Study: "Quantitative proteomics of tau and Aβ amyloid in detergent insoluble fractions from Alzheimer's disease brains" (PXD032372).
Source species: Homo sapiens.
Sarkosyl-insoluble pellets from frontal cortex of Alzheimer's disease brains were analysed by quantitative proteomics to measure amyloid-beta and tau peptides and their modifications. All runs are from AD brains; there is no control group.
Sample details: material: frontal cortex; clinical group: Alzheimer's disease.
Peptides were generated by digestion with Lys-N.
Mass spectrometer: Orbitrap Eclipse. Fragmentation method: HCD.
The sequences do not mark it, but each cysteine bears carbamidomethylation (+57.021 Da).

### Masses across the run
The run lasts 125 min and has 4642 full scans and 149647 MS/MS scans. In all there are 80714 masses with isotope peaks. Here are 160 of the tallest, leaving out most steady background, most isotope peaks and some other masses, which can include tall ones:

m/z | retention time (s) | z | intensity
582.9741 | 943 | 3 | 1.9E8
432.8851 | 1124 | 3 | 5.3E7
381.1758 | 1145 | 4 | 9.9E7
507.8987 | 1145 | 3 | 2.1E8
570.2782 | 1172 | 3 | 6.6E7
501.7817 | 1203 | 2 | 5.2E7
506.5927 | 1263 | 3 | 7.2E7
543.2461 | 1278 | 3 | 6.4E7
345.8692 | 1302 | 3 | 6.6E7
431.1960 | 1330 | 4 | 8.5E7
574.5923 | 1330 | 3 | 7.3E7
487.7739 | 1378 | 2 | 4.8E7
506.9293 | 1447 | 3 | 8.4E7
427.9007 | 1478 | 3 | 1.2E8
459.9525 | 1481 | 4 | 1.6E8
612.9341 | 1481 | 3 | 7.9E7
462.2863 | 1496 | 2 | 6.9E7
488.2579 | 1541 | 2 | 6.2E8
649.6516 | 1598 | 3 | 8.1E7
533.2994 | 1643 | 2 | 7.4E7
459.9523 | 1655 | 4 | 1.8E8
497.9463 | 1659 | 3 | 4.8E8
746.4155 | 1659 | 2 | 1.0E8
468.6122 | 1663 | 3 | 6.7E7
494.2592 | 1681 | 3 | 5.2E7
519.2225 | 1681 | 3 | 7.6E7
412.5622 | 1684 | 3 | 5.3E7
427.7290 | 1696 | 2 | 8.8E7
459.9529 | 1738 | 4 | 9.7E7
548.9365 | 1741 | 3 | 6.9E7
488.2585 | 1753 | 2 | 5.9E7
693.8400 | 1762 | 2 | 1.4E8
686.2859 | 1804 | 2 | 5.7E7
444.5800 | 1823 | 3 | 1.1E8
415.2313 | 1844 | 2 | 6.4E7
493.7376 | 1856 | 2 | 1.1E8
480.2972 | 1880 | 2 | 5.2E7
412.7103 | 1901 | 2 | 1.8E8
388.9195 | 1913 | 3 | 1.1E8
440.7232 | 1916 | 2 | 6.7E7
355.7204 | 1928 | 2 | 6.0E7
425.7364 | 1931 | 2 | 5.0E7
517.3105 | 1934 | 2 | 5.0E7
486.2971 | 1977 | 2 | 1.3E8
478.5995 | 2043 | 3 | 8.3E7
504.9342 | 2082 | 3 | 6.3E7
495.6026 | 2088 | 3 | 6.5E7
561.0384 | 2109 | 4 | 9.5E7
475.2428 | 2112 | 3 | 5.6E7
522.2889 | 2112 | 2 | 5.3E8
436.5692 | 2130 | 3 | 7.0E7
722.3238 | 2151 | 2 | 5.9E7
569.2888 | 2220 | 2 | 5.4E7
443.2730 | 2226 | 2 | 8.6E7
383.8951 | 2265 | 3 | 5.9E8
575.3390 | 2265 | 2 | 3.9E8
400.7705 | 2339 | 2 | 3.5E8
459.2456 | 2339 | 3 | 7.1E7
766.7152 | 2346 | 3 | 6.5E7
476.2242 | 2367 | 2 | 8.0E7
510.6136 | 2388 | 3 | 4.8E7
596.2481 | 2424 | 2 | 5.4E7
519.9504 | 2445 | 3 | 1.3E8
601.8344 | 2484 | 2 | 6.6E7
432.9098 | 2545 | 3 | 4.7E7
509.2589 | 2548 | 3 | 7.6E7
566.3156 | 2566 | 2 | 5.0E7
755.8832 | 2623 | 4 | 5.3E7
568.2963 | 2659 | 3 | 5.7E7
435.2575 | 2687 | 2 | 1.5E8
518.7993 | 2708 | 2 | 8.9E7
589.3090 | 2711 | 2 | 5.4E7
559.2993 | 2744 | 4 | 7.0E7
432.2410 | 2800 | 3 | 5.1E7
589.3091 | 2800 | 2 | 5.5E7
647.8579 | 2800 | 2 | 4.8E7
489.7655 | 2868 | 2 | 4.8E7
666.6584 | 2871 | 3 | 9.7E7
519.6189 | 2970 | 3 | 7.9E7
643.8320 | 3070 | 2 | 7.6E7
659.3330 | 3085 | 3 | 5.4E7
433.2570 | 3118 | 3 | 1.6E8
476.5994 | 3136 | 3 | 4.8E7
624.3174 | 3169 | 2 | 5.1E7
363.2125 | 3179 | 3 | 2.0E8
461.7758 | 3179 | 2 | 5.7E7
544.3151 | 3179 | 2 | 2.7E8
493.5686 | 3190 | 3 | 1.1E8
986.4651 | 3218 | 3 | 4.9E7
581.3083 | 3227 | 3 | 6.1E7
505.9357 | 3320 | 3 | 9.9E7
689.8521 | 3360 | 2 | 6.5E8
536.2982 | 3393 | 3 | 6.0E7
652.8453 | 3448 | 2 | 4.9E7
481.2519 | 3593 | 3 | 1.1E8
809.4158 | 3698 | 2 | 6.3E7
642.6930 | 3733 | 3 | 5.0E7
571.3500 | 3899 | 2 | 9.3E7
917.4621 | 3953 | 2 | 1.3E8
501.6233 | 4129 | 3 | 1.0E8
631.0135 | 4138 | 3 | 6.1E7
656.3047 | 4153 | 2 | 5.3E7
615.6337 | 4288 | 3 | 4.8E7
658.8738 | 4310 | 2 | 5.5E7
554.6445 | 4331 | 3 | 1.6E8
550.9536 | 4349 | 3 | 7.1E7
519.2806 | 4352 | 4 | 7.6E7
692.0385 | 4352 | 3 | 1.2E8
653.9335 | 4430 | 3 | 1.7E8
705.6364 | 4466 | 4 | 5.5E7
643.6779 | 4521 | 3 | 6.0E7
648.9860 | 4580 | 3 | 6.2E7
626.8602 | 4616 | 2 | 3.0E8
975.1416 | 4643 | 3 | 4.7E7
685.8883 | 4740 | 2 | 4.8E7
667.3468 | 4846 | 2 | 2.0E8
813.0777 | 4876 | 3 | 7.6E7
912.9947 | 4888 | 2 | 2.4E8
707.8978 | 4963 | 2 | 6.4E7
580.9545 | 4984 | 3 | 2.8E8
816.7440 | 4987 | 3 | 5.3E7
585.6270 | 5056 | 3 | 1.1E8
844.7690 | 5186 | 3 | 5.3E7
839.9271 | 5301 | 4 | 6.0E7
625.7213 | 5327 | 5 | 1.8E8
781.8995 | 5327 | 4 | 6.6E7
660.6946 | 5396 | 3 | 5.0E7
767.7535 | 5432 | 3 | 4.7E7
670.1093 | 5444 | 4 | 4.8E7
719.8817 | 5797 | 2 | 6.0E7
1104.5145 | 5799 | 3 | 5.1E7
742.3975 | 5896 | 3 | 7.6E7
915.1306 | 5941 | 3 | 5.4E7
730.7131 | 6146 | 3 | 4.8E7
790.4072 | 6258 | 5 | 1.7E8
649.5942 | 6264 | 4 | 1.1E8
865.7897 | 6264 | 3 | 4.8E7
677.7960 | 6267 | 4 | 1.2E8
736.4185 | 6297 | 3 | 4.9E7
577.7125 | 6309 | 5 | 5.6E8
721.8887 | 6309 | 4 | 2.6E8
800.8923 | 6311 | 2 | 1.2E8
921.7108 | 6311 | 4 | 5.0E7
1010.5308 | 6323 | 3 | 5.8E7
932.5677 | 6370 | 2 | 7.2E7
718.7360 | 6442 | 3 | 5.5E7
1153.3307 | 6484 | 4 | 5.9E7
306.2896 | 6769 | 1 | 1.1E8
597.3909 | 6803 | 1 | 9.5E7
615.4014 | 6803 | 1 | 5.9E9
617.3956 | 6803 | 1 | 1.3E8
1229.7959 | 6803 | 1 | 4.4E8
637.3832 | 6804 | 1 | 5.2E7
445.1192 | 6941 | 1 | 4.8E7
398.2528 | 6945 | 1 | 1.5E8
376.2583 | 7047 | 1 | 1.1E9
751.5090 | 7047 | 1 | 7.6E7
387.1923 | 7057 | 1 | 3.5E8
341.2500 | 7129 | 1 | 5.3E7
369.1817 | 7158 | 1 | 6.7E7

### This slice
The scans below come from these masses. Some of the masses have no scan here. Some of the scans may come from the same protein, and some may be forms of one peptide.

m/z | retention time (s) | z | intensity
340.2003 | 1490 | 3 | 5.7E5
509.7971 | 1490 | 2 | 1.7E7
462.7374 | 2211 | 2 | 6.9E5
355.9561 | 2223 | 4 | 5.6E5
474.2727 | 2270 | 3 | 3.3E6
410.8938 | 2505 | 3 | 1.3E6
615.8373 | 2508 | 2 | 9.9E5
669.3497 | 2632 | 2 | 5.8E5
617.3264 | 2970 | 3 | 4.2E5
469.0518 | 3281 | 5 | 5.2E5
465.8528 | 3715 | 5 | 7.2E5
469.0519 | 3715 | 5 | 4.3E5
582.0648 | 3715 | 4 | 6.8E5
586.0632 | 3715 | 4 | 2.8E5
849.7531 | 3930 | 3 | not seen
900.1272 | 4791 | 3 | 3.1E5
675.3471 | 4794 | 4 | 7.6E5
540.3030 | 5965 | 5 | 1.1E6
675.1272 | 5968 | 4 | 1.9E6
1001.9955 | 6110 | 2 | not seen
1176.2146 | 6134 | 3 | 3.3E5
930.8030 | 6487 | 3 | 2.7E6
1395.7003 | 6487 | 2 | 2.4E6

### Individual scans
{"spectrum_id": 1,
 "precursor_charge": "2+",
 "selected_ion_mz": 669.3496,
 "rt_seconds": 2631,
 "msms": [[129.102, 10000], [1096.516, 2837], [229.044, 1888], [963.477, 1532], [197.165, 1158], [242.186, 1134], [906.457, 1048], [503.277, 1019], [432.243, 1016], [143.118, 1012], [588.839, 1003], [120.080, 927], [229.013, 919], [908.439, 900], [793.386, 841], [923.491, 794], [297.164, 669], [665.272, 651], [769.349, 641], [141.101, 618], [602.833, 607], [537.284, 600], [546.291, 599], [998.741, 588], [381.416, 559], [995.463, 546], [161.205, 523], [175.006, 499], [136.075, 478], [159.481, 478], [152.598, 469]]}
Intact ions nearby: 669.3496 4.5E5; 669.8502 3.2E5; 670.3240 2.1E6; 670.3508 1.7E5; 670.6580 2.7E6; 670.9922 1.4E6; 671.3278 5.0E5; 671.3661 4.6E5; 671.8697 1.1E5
Matched peaks: 1096.516 y10+, 242.186 b2+, 906.457 b8+, 503.277 y5+, 432.243 y4+, 120.080 F immonium, 908.439 y8+, 602.833 b11++, 537.284 b10-H2O++, 546.291 b10++, 995.463 y9+
First choice: KITSFEEAKGLD, 99%
Protein: Protein phosphatase 3 catalytic subunit alpha (PPP3CA, Q08209)

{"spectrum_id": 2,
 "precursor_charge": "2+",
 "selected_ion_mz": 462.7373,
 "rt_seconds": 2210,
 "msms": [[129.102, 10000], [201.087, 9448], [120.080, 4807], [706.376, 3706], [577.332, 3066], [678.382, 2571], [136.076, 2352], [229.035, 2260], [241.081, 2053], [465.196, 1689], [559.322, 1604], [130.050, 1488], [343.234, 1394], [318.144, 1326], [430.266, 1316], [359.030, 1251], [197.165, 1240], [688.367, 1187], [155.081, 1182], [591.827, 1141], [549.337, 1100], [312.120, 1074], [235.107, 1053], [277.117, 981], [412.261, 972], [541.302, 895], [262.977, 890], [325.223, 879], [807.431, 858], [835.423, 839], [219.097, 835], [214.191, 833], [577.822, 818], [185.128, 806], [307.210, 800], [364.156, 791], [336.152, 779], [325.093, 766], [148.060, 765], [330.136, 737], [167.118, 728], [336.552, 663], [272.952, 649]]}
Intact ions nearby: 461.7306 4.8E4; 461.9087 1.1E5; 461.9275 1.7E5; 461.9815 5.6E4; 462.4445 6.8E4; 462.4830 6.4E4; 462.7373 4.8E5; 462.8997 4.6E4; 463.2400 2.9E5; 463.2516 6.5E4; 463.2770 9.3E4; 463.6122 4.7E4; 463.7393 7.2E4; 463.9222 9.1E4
Matched peaks: 201.087 y2-H2O+, 120.080 F immonium, 706.376 b6+, 577.332 b5+, 678.382 a6+, 465.196 int. TSFE, 559.322 b5-H2O+, 343.234 b3+, 318.144 int. TSF-H2O, 430.266 b4+, 688.367 b6-H2O+, 549.337 a5+, 235.107 int. SF, 277.117 int. FE, 325.223 b3-H2O+, 835.423 b7+, 219.097 y2+, 214.191 a2+, 336.152 int. TSF
First choice: KITSFEEA, 99%
Protein: Protein phosphatase 3 catalytic subunit alpha (PPP3CA, Q08209)

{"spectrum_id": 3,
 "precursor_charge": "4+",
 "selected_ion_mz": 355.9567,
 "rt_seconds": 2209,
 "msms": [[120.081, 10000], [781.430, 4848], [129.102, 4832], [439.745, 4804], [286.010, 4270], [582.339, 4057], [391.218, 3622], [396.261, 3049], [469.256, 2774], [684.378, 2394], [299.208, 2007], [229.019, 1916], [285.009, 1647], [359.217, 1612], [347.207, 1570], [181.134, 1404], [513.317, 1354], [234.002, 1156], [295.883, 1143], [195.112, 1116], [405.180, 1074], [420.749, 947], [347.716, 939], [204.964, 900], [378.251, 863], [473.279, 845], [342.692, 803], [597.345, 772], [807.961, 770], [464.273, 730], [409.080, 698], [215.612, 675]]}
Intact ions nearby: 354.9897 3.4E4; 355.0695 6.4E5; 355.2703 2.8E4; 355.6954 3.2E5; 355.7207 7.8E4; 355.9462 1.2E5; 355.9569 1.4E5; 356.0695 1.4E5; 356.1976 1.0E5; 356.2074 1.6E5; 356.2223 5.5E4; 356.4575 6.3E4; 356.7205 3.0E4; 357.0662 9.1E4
Matched peaks: 120.081 F immonium, 781.430 y7+, 439.745 y8++, 391.218 y7++, 396.261 b4+, 684.378 y6+, 299.208 b3+, 195.112 int. PP, 378.251 b4-H2O+, 342.692 y6++, 597.345 y5+
First choice: KAVPFPPSHRLTA, 99%
Protein: Protein phosphatase 3 catalytic subunit alpha (PPP3CA, Q08209)

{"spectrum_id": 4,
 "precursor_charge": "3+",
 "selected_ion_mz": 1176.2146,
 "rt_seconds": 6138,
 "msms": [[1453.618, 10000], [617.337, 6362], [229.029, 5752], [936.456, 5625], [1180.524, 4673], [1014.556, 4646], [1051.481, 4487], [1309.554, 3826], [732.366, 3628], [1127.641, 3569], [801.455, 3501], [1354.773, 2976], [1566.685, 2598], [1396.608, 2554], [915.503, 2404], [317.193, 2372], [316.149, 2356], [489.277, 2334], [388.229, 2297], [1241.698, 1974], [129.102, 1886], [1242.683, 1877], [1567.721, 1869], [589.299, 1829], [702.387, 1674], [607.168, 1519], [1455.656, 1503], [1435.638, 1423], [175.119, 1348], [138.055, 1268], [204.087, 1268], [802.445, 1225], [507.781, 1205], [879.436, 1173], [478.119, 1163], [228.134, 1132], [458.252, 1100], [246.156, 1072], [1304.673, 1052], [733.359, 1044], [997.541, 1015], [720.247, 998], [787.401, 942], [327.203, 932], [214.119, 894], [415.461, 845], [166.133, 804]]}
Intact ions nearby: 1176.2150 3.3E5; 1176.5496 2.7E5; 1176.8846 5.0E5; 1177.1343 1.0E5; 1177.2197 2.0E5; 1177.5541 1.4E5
Matched peaks: 1453.618 y15+, 617.337 y7+, 936.456 y10+, 1180.524 y12+, 1014.556 b9+, 1051.481 y11+, 1309.554 y13+, 732.366 y8+, 1127.641 b10+, 801.455 b7+, 1354.773 b12+, 1566.685 y16+, 1396.608 y14+, 915.503 b8+, 317.193 y3+, 489.277 y5+, 388.229 y4+, 1241.698 b11+, 589.299 b5+, 702.387 b6+, 1455.656 b26++, 175.119 y1+, 507.781 b9++, 879.436 y9+, 228.134 int. LN, 246.156 y2+, 997.541 b9-NH3+, 327.203 int. LVN, 214.119 int. VN
First choice: KVTEMLVNVLNICSDDELGSEEDGFDGATAAAR, 99%
Protein: Protein phosphatase 3 catalytic subunit alpha (PPP3CA, Q08209)

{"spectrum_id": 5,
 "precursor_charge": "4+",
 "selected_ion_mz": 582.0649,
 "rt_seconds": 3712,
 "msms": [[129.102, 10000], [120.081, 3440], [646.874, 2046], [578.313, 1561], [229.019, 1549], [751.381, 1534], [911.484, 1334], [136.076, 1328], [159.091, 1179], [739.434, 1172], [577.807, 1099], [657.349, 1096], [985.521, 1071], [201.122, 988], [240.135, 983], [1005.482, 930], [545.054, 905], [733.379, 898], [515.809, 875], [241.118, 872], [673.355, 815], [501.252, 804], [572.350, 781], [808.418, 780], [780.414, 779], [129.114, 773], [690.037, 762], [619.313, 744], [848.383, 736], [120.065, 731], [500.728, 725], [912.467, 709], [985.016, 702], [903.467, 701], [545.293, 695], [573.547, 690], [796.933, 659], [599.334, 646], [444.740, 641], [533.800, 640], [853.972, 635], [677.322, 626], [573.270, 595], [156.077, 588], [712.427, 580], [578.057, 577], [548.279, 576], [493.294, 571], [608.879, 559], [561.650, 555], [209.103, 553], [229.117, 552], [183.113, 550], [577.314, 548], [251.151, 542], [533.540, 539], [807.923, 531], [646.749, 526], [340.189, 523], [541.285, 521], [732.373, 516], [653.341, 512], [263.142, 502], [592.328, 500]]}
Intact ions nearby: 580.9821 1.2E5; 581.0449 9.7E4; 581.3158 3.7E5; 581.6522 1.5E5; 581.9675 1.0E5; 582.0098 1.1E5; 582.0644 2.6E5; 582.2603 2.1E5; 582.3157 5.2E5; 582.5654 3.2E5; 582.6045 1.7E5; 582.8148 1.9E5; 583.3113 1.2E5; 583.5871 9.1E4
Matched peaks: 120.081 F immonium, 646.874 y11++, 578.313 precursor-NH3++++ M+2, 911.484 y16++, 739.434 y13++, 577.807 precursor-NH3++++, 985.521 y17++ M+1, 240.135 b2-H2O+, 241.118 b2-NH3+, 129.114 R immonium, 690.037 y18+++, 619.313 b5+, 848.383 b7+, 985.016 y17++, 599.334 y5+, 853.972 y15++, 578.057 precursor-NH3++++ M+1, 493.294 y13+++, 340.189 b3-NH3+, 263.142 y2+
First choice: KEVFDNDGKPRVDILKAHLM, 90%
Protein: Protein phosphatase 3 catalytic subunit alpha (PPP3CA, Q08209)

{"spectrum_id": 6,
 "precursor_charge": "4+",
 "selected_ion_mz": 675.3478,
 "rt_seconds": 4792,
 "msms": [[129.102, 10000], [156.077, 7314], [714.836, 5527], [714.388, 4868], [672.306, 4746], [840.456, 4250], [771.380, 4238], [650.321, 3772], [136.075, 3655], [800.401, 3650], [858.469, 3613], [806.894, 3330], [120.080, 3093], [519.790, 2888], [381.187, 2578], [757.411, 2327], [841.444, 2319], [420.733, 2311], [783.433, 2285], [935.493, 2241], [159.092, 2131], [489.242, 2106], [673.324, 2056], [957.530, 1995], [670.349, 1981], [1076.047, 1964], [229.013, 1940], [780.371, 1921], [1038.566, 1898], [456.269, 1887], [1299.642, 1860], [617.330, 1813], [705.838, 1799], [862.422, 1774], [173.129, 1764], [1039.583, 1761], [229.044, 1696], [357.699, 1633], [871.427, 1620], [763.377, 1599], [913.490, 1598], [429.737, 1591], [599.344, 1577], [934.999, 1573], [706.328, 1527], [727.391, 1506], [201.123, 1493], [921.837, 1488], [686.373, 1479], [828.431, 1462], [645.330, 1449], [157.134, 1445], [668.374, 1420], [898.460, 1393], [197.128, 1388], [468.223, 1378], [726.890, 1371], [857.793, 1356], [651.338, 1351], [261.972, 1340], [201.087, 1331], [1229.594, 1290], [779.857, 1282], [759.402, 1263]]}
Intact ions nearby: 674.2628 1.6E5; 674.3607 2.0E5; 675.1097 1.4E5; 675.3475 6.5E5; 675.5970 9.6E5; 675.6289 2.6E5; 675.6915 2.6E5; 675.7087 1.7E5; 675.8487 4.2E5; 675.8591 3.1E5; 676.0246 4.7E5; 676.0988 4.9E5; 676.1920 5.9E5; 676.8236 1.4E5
Matched peaks: 156.077 y1+, 714.836 y13++, 672.306 y6+, 840.456 b8-H2O+, 771.380 y14++, 650.321 y12++, 800.401 y7+, 858.469 b8+, 806.894 y15++, 120.080 b2-H2O++, 381.187 y3+, 757.411 b7+, 841.444 b8-NH3+, 420.733 b8-H2O++, 957.530 b9+, 1299.642 y12+, 705.838 y13-H2O++, 862.422 y16-H2O++, 173.129 int. TV-CO, 871.427 y16++, 913.490 y8+, 429.737 b8++, 599.344 b5+, 706.328 y13-NH3++, 727.391 b14-NH3++, 201.123 int. TV, 686.373 b6+, 668.374 b6-H2O+, 468.223 y4+, 726.890 b14-H2O++, 201.087 int. EA
First choice: KQTLQSATVEAIEADEAIKGFSPQH, 99%
Protein: Protein phosphatase 3 catalytic subunit alpha (PPP3CA, Q08209)
Probable second peptide in the scan: KIWHHTFYNELRVAPEEHPVLLTEAPLNPKANRE, 6+, precursor 675.69. Ions: 489.242 y4+, 617.330 y5+, 714.388 y6+, 828.431 y7+, 1038.566 y9+

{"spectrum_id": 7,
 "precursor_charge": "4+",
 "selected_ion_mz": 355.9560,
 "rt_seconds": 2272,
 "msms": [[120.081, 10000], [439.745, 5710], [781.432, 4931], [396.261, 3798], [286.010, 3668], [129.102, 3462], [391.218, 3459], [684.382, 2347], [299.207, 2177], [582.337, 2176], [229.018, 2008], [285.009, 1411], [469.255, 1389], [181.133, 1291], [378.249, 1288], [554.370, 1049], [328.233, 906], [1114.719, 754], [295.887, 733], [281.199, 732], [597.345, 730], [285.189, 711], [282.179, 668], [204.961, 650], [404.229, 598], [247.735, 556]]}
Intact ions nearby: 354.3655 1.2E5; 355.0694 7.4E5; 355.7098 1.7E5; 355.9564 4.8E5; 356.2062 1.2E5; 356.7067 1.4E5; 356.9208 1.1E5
Same precursor as scan 3. The peaks in common include that scan's b3+, b4+, y5+, y6+, y7+, y7++ and y8++.
Matched peaks: 120.081 F immonium, 439.745 y8++, 781.432 y7+, 396.261 b4+, 391.218 y7++, 684.382 y6+, 299.207 b3+, 378.249 b4-H2O+, 281.199 b3-H2O+, 597.345 y5+, 282.179 b3-NH3+, 404.229 b8-NH3++
First choice: KAVPFPPSHRLTA, 99%
Protein: Protein phosphatase 3 catalytic subunit alpha (PPP3CA, Q08209)

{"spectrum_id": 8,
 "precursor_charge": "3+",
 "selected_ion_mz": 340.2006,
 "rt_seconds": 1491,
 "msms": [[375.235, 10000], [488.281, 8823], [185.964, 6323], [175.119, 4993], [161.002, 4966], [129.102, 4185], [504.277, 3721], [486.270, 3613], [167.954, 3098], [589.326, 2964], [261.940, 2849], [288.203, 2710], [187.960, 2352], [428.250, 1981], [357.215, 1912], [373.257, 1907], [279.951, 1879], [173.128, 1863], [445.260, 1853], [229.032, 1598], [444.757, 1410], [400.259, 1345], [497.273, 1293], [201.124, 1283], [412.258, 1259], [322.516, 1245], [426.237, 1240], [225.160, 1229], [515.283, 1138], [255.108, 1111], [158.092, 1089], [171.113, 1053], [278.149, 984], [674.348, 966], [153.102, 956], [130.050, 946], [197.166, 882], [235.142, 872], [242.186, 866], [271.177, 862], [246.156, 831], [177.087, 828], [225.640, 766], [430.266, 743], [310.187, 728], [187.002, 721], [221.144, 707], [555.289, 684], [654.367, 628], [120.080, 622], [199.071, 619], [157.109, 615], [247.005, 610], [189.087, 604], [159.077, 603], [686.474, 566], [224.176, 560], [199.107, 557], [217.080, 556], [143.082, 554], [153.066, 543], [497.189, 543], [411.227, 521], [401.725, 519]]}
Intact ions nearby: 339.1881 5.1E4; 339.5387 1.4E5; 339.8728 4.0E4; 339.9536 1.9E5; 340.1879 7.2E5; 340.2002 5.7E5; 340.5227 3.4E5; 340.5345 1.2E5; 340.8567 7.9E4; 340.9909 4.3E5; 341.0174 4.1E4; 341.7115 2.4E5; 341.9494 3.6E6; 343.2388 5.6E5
Matched peaks: 488.281 y4+, 589.326 y5+, 373.257 y3+, 412.258 b4-H2O+, 225.160 b2-NH3+, 242.186 b2+, 430.266 b4+, 224.176 b2-H2O+, 401.725 b7++
First choice: KLSTTDRVV, 99%
Protein: Protein phosphatase 3 catalytic subunit alpha (PPP3CA, Q08209)
Probable second peptide in the scan: KLDASESLR, 3+, precursor 340.19. Ions: 175.119 y1+, 288.203 y2+, 357.215 b3+, 375.235 y3+, 428.250 b4+, 504.277 y4+, 515.283 b5+

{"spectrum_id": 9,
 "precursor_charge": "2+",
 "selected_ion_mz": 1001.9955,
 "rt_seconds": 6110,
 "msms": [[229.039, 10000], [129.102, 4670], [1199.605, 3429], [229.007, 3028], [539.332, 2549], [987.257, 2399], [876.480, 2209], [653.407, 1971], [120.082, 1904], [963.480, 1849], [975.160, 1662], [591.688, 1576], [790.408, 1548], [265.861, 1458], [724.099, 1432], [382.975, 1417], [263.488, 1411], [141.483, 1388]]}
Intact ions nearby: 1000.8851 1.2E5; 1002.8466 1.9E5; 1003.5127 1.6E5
Matched peaks: no assignments
First choice: unknown

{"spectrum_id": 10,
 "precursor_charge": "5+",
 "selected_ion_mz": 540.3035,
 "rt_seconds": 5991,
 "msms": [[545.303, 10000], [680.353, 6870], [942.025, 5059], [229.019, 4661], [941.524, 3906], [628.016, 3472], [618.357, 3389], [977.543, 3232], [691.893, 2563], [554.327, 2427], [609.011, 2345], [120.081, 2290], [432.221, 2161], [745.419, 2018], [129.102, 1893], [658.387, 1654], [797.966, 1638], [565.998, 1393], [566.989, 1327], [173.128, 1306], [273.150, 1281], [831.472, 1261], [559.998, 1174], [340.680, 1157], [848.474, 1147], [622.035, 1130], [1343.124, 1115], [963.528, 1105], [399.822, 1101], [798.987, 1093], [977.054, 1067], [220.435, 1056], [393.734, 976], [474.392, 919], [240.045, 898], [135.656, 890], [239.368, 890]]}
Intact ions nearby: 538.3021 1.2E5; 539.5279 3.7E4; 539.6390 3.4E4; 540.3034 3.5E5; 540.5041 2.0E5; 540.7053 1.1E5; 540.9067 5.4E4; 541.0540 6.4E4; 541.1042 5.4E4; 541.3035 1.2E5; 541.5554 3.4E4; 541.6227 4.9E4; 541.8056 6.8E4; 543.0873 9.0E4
Matched peaks: 545.303 y4+, 942.025 b17++ M+1, 941.524 b17++, 628.016 b17+++, 609.011 b16+++, 432.221 y3+, 745.419 y6+, 658.387 y5+, 797.966 b14++, 565.998 b15+++
First choice: KEGRLEESVALRIITEGASILRQE, 90%
Protein: Protein phosphatase 3 catalytic subunit alpha (PPP3CA, Q08209)

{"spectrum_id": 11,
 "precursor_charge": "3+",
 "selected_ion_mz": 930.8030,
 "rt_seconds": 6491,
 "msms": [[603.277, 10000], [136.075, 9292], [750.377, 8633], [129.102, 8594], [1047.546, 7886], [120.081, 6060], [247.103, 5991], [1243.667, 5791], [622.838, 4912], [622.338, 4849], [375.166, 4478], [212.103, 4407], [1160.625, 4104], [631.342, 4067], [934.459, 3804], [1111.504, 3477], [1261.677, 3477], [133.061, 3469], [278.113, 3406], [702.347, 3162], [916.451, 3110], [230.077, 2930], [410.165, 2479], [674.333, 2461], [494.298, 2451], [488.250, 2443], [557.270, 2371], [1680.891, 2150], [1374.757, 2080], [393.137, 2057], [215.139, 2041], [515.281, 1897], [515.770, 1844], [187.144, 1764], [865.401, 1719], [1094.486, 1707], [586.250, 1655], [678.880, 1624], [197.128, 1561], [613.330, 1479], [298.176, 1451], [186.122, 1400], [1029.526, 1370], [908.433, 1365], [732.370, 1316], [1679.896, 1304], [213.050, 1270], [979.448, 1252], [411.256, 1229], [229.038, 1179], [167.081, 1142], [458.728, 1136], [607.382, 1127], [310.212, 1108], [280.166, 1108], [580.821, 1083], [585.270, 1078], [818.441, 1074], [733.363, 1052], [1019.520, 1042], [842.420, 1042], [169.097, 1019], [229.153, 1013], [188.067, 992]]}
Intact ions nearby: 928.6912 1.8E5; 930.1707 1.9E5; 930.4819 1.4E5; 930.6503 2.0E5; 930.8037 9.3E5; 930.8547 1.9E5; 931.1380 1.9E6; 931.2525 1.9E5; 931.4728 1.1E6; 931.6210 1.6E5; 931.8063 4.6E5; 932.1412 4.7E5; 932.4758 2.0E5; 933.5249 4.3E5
Matched peaks: 603.277 int. PNYLD, 136.075 Y immonium, 750.377 b7+, 1047.546 b10+, 120.081 F immonium, 247.103 y2+, 1243.667 b12-H2O+, 622.838 b12-H2O++ M+1, 622.338 b12-H2O++, 375.166 int. PNY, 212.103 int. PN, 1160.625 b11+, 631.342 b12++, 934.459 b9+, 1111.504 y9+, 1261.677 b12+, 133.061 y1+, 278.113 int. NY, 702.347 int. PNYLDV, 916.451 b9-H2O+, 230.077 y2-NH3+, 410.165 y3+, 488.250 int. PNYL, 1680.891 b16+ M+1, 1374.757 b13+, 393.137 y3-NH3+, 215.139 int. IT, 187.144 int. IT-CO, 1094.486 y9-NH3+, 678.880 b13-H2O++, 197.128 int. IT-H2O, 298.176 int. PSL, 1029.526 b10-H2O+, 732.370 b7-H2O+, 1679.896 b16+, 411.256 int. PSLI, 458.728 b9-H2O++, 280.166 int. PSL-H2O, 580.821 b11++, 169.097 int. AP
First choice: KSQTTGFPSLITIFSAPNYLDVYNN, 90%
Protein: Protein phosphatase 3 catalytic subunit alpha (PPP3CA, Q08209) (or a close relative)

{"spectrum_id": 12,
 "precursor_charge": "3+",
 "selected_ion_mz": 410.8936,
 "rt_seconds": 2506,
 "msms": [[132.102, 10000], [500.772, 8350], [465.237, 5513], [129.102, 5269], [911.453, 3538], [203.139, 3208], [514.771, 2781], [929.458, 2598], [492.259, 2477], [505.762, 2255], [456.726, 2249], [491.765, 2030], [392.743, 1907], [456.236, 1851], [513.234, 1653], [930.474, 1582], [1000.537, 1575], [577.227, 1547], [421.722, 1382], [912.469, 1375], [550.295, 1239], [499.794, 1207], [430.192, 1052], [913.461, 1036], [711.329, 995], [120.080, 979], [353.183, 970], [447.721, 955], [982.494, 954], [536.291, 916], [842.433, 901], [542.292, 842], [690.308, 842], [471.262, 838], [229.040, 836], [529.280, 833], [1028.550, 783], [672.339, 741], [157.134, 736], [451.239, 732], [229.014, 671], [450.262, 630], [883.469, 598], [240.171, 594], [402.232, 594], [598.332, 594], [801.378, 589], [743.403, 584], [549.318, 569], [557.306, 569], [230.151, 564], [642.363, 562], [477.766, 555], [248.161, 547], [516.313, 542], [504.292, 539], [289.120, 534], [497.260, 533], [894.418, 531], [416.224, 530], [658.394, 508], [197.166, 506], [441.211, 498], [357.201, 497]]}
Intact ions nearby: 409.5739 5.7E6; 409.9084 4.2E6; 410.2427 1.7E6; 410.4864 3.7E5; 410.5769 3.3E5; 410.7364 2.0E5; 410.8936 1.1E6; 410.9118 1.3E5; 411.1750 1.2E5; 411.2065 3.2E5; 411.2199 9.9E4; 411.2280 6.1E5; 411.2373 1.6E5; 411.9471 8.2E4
Matched peaks: 132.102 y1+, 465.237 b8++, 911.453 b8-H2O+, 203.139 y2+, 514.771 b9++, 929.458 b8+, 505.762 b9-H2O++, 456.726 b8-NH3++, 456.236 b8-H2O++, 421.722 b7++, 550.295 b10++, 842.433 b7+, 471.262 b4+, 230.151 a2+, 357.201 b6++
First choice: KEGRLEESVAL, 99%
Protein: Protein phosphatase 3 catalytic subunit alpha (PPP3CA, Q08209)

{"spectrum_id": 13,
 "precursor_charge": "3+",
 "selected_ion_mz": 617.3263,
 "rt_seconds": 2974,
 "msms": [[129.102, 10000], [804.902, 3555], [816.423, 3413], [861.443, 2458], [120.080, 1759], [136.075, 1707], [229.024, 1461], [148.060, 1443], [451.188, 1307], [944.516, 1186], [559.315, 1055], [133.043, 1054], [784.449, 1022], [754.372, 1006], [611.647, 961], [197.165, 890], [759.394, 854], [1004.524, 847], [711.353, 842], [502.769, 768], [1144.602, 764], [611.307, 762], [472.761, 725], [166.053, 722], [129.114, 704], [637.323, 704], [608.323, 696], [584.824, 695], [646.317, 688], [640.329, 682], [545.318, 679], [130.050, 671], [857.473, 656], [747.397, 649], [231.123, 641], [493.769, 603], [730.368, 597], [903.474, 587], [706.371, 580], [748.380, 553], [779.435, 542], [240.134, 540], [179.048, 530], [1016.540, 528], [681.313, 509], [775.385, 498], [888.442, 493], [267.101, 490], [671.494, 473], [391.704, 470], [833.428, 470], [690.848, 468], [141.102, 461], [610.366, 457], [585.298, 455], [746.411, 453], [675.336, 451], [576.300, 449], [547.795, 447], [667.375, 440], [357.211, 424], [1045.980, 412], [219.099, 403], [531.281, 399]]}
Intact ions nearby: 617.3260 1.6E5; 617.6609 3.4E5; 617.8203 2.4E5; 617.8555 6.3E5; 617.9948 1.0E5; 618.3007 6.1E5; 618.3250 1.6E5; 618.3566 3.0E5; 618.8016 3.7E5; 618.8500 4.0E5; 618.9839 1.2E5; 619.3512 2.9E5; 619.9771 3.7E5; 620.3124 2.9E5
Matched peaks: 804.902 y14++, 816.423 y7+, 861.443 y15++, 120.080 F immonium, 148.060 y1+, 944.516 y8+, 559.315 b5-H2O+, 754.372 y13++, 611.647 precursor-NH3+++, 759.394 y6+, 1144.602 y10+, 472.761 y8++, 129.114 R immonium, 637.323 y11++, 646.317 y5+, 130.050 y1-H2O+, 706.371 b6+, 1016.540 b9-H2O+, 888.442 b8-H2O+, 531.281 y4+
First choice: KITSFEEAKGLDRINE, 99%
Protein: Protein phosphatase 3 catalytic subunit alpha (PPP3CA, Q08209)

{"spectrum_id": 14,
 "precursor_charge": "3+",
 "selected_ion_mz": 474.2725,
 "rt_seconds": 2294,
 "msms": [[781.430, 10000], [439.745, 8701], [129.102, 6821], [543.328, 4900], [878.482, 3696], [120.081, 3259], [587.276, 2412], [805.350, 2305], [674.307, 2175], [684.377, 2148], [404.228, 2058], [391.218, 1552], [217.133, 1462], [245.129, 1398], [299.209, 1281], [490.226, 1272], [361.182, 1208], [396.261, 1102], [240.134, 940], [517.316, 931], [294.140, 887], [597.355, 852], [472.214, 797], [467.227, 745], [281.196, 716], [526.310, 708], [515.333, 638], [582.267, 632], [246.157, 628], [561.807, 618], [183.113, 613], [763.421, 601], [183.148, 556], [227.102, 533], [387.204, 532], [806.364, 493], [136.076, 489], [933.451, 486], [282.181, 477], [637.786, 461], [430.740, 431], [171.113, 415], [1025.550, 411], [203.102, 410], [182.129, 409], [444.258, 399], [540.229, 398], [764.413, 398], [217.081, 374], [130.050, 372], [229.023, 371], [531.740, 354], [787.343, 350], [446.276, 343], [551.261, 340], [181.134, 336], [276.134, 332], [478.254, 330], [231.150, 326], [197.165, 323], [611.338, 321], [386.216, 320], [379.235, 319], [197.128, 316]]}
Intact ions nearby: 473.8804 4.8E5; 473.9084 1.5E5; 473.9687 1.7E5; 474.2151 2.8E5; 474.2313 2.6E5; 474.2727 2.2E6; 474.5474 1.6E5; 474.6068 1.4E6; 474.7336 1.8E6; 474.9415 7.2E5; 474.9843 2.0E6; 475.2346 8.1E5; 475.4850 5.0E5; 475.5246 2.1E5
Same neutral mass as scan 7, at another charge and at about the same time. The peaks in common include that scan's b3+, b4+, y6+, y7+, y7++ and y8++.
Matched peaks: 781.430 y7+, 439.745 y8++, 543.328 b5+, 878.482 y8+, 120.081 F immonium, 684.377 y6+, 391.218 y7++, 217.133 int. PF-CO, 245.129 int. PF, 299.209 b3+, 396.261 b4+, 281.196 b3-H2O+, 515.333 a5+, 561.807 y10++, 183.113 b2-NH3+, 763.421 y7-H2O+, 282.181 b3-NH3+, 430.740 y8-H2O++, 171.113 int. AV, 1025.550 y9+, 182.129 b2-H2O+, 478.254 int. PSHR, 611.338 y11++, 379.235 b4-NH3+, 197.128 int. VP
First choice: KAVPFPPSHRLTA, 99%
Protein: Protein phosphatase 3 catalytic subunit alpha (PPP3CA, Q08209)
Probable second peptide in the scan: KQFLSETEKMSPEDRA, 4+, precursor 474.73. Ions: 246.157 y2+, 361.182 y3+, 404.228 b3+, 490.226 y4+, 587.276 y5+, 674.307 y6+, 805.350 y7+

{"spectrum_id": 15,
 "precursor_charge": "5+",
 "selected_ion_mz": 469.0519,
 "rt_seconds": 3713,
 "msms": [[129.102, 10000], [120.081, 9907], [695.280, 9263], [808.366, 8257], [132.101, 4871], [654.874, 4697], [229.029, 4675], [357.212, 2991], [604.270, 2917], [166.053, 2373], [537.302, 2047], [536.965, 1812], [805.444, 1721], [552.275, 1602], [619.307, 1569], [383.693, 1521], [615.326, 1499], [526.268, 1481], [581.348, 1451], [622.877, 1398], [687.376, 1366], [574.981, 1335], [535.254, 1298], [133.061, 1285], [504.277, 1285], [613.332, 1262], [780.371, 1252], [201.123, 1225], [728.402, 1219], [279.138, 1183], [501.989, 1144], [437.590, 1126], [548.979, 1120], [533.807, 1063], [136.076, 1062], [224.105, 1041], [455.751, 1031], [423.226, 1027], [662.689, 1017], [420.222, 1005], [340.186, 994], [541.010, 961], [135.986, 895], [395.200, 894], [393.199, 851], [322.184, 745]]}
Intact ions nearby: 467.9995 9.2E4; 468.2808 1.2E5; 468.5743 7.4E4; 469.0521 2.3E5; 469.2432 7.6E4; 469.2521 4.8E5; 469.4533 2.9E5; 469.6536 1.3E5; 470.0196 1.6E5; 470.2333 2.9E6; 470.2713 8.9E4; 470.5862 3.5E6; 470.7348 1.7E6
Against scan 5, this peptide measures about 15.99 Da heavier. Recurring here: scan 5's b5+. Moved by the same mass, divided by the ion's charge: scan 5's y2+ to 279.138, y5+ to 615.326, y11++ to 654.874.
Matched peaks: 120.081 F immonium, 654.874 y11++, 357.212 b3+, 166.053 y1+, 537.302 y14+++ M+1, 536.965 y14+++, 619.307 b5+, 615.326 y5+, 622.877 y11-CH4SO++, 574.981 y15+++, 504.277 b4+, 279.138 y2+, 340.186 b3-NH3+, 322.184 int. AHL
First choice: KEVFDNDGKPRVDILKAHLM(ox), 90%
Protein: Protein phosphatase 3 catalytic subunit alpha (PPP3CA, Q08209)

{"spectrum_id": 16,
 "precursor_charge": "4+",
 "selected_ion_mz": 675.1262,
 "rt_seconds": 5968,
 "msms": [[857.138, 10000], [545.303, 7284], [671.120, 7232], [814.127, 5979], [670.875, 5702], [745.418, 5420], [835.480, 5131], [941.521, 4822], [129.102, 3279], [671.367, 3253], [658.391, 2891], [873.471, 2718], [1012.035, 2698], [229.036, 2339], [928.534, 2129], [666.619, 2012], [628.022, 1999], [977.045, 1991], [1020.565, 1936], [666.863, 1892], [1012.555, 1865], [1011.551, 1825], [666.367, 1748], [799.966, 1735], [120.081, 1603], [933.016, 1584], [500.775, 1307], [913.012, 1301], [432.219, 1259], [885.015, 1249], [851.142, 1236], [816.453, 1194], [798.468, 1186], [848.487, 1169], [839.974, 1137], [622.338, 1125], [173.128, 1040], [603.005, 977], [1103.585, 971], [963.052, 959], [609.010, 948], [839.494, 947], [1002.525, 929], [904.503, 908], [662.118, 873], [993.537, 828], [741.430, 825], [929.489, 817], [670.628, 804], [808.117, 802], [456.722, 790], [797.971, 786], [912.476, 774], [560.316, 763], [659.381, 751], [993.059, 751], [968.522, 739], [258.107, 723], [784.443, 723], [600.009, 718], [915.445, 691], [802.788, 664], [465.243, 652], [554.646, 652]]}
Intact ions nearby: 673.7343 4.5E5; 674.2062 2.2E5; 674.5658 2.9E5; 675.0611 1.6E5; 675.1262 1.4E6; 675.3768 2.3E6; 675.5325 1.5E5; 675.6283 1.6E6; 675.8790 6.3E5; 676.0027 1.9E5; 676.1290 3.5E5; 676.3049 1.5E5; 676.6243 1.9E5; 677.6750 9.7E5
The same neutral mass as scan 10, at another charge and at about the same time. Recurring here: that scan's b14++, b16+++, b17++, b17+++, y3+, y4+, y5+ and y6+.
Matched peaks: 857.138 y23+++, 545.303 y4+, 814.127 y22+++, 670.875 precursor-NH3++++, 745.418 y6+, 835.480 y15++, 941.521 b17++, 658.391 y5+, 873.471 y8+, 1012.035 b19-NH3++, 928.534 y17++, 628.022 b17+++, 977.045 b18++, 1020.565 b19++, 1011.551 b19-H2O++, 799.966 y14++, 933.016 b17-NH3++, 913.012 b16++, 432.219 y3+, 885.015 y16++, 816.453 y7+, 798.468 b14++ M+1, 848.487 b15++, 839.974 b15-NH3++, 1103.585 y10+, 609.010 b16+++, 839.494 b15-H2O++, 1002.525 y9+, 904.503 b16-NH3++, 741.430 b13++, 670.628 precursor-H2O++++, 808.117 b22+++, 456.722 b8-NH3++, 797.971 b14++, 993.059 y18++, 968.522 b18-NH3++, 258.107 y2-H2O+, 465.243 b8++
First choice: KEGRLEESVALRIITEGASILRQE, 99%
Protein: Protein phosphatase 3 catalytic subunit alpha (PPP3CA, Q08209)

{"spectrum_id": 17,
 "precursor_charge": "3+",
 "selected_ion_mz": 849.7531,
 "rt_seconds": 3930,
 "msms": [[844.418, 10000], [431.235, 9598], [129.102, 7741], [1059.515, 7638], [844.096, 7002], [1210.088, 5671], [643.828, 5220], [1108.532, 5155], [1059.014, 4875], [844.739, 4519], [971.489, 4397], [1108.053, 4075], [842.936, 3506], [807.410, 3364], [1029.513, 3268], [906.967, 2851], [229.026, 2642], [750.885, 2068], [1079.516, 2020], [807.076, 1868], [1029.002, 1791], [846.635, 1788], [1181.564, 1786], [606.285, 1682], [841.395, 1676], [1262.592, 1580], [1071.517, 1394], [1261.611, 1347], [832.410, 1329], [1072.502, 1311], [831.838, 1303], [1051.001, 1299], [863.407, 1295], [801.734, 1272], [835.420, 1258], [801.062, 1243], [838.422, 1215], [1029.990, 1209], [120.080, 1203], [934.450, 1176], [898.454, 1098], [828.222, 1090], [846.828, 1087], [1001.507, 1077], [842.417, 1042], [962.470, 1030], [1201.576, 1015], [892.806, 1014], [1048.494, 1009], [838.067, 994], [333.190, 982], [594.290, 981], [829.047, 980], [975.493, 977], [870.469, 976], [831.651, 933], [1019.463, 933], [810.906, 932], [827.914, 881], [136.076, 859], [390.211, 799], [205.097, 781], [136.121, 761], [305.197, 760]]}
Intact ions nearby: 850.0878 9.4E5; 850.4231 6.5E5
Matched peaks: 431.235 y3+, 1059.515 b20++ M+1, 844.096 precursor-NH3+++, 1210.088 y22++, 643.828 y11++, 1059.014 b20++, 971.489 y17++, 1108.053 y20++, 842.936 y15++, 807.410 y14++, 1029.513 b10-H2O+, 906.967 y16++, 750.885 y13++, 1079.516 y19++, 1029.002 y18++, 1181.564 y21++, 606.285 b6+, 1261.611 b12+, 120.080 F immonium, 898.454 y16-NH3++, 1001.507 b19++, 962.470 y17-H2O++, 1201.576 y22-NH3++, 333.190 b3+, 594.290 y10++, 390.211 b4+, 205.097 int. GF, 305.197 a3+
First choice: KGFGTDEQAIVDVVANRSNDQRQ, 99%
Protein: Annexin A7 (ANXA7, P20073)

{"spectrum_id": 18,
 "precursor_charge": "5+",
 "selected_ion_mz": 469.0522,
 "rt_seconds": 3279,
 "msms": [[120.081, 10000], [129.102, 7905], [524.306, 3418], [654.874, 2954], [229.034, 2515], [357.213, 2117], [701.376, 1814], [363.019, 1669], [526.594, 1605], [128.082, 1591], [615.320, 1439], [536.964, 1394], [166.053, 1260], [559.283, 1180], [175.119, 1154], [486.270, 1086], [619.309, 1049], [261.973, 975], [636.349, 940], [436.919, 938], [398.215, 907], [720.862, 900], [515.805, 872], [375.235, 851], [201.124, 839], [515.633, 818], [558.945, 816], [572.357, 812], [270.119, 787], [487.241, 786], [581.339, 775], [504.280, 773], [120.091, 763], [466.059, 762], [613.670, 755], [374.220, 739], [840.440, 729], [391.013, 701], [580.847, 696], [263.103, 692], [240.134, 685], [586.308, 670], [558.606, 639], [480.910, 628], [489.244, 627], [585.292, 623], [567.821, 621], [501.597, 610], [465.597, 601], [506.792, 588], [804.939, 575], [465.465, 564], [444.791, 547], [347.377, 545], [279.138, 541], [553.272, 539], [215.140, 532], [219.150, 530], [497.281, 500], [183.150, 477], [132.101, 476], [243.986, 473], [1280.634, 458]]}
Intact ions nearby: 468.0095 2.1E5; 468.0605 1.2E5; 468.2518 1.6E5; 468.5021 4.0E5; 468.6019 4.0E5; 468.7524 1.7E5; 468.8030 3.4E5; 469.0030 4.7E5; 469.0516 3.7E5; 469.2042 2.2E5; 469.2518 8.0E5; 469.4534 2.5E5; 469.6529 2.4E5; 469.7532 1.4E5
Same precursor as scan 15, but 7 min earlier. Recurring here: that scan's b3+, b4+, b5+, y1+, y2+, y5+, y11++ and y14+++.
Matched peaks: 120.081 F immonium, 654.874 y11++, 357.213 b3+, 615.320 y5+, 536.964 y14+++, 166.053 y1+, 486.270 b4-H2O+, 619.309 b5+, 436.919 y11+++, 487.241 y4+, 581.339 int. PRVDI, 504.280 b4+, 240.134 b2-H2O+, 804.939 y14++, 279.138 y2+, 215.140 y2-CH4SO+
First choice: KEVFDNDGKPRVDILKAHLM(ox), 90%
Protein: Protein phosphatase 3 catalytic subunit alpha (PPP3CA, Q08209)

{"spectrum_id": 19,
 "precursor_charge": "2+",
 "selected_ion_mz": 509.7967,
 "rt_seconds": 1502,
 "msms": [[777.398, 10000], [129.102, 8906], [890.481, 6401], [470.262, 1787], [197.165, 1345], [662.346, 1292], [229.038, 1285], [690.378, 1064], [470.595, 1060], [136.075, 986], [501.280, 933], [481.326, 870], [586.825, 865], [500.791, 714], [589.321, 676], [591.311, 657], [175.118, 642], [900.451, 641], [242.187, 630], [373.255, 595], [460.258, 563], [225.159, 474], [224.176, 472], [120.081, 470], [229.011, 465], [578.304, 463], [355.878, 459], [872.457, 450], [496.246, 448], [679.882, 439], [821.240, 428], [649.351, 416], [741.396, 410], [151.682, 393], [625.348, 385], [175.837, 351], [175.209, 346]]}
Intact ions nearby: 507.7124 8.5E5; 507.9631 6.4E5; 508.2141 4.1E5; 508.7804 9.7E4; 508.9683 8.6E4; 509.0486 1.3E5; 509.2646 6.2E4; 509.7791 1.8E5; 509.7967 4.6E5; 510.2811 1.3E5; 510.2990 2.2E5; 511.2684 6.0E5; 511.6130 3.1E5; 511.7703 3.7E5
The same neutral mass as scan 8, at another charge and at about the same time. Recurring here: that scan's b2+, y3+ and y5+.
Matched peaks: 777.398 y7+, 890.481 y8+, 470.262 y4-H2O+, 690.378 y6+, 501.280 precursor-NH3++, 500.791 precursor-H2O++, 589.321 y5+, 242.187 b2+, 373.255 y3+, 225.159 b2-NH3+, 224.176 b2-H2O+
First choice: KLSTTDRVV, 95%
Protein: Protein phosphatase 3 catalytic subunit alpha (PPP3CA, Q08209)

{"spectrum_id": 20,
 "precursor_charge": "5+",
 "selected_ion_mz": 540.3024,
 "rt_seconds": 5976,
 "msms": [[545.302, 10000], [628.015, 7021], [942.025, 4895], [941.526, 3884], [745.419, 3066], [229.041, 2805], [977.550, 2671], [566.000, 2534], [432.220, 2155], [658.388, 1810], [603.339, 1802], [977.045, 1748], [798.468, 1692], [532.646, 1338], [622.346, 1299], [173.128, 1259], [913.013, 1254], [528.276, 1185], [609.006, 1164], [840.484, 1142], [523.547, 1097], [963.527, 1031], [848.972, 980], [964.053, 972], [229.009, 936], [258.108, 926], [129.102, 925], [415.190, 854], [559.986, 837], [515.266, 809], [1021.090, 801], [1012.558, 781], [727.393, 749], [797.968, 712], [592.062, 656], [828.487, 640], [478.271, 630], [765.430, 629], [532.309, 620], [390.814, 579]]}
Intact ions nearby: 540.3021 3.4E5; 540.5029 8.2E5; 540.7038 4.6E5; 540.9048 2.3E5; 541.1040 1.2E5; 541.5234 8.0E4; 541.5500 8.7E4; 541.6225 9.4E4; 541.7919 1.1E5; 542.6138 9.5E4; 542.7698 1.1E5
Same neutral mass as scan 16, in a different charge state and at about the same time. Shared peaks include that scan's b16+++, b17++, b17+++, b18++, y3+, y4+, y5+ and y6+.
Matched peaks: 545.302 y4+, 628.015 b17+++, 942.025 b17++ M+1, 941.526 b17++, 745.419 y6+, 977.550 b18++ M+1, 566.000 b15+++, 432.220 y3+, 658.388 y5+, 977.045 b18++, 913.013 b16++, 528.276 y4-NH3+, 609.006 b16+++, 258.108 y2-H2O+, 415.190 y3-NH3+, 797.968 b14++, 532.309 b14+++
First choice: KEGRLEESVALRIITEGASILRQE, 90%
Protein: Protein phosphatase 3 catalytic subunit alpha (PPP3CA, Q08209)

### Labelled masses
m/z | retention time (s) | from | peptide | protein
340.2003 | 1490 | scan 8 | KLSTTDRVV | PPP3CA
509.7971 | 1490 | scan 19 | KLSTTDRVV | PPP3CA
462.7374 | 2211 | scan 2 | KITSFEEA | PPP3CA
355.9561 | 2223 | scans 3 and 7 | KAVPFPPSHRLTA | PPP3CA
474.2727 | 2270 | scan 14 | KAVPFPPSHRLTA | PPP3CA
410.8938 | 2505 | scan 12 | KEGRLEESVAL | PPP3CA
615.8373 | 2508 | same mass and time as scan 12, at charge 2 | KEGRLEESVAL | PPP3CA
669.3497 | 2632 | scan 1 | KITSFEEAKGLD | PPP3CA
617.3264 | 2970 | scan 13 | KITSFEEAKGLDRINE | PPP3CA
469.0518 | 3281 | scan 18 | KEVFDNDGKPRVDILKAHLM(ox) | PPP3CA
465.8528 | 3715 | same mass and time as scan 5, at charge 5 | KEVFDNDGKPRVDILKAHLM | PPP3CA
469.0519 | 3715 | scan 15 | KEVFDNDGKPRVDILKAHLM(ox) | PPP3CA
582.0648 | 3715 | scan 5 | KEVFDNDGKPRVDILKAHLM | PPP3CA
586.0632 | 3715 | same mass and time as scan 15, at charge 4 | KEVFDNDGKPRVDILKAHLM(ox) | PPP3CA
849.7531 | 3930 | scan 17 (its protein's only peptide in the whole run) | KGFGTDEQAIVDVVANRSNDQRQ | ANXA7 (rests on one peptide)
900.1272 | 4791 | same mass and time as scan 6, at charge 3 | KQTLQSATVEAIEADEAIKGFSPQH | PPP3CA
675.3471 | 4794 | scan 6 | KQTLQSATVEAIEADEAIKGFSPQH | PPP3CA
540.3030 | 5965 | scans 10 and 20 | KEGRLEESVALRIITEGASILRQE | PPP3CA
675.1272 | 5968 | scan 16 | KEGRLEESVALRIITEGASILRQE | PPP3CA
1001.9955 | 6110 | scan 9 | unknown | -
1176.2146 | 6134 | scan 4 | KVTEMLVNVLNICSDDELGSEEDGFDGATAAAR | PPP3CA
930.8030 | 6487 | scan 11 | KSQTTGFPSLITIFSAPNYLDVYNN | PPP3CA (or a close relative)
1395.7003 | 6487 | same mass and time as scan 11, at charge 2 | KSQTTGFPSLITIFSAPNYLDVYNN | PPP3CA (or a close relative)

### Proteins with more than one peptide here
- Scans 1, 2, 3, 4, 5, 6, 7, 8, 10, 11, 12, 13, 14, 15, 16, 18, 19 and 20: 11 peptides of Protein phosphatase 3 catalytic subunit alpha (PPP3CA, Q08209). These scans cover residues 10-75, 293-317, 360-392 and 441-481 of its 521 residues. 1 of the peptides could also come from a close relative.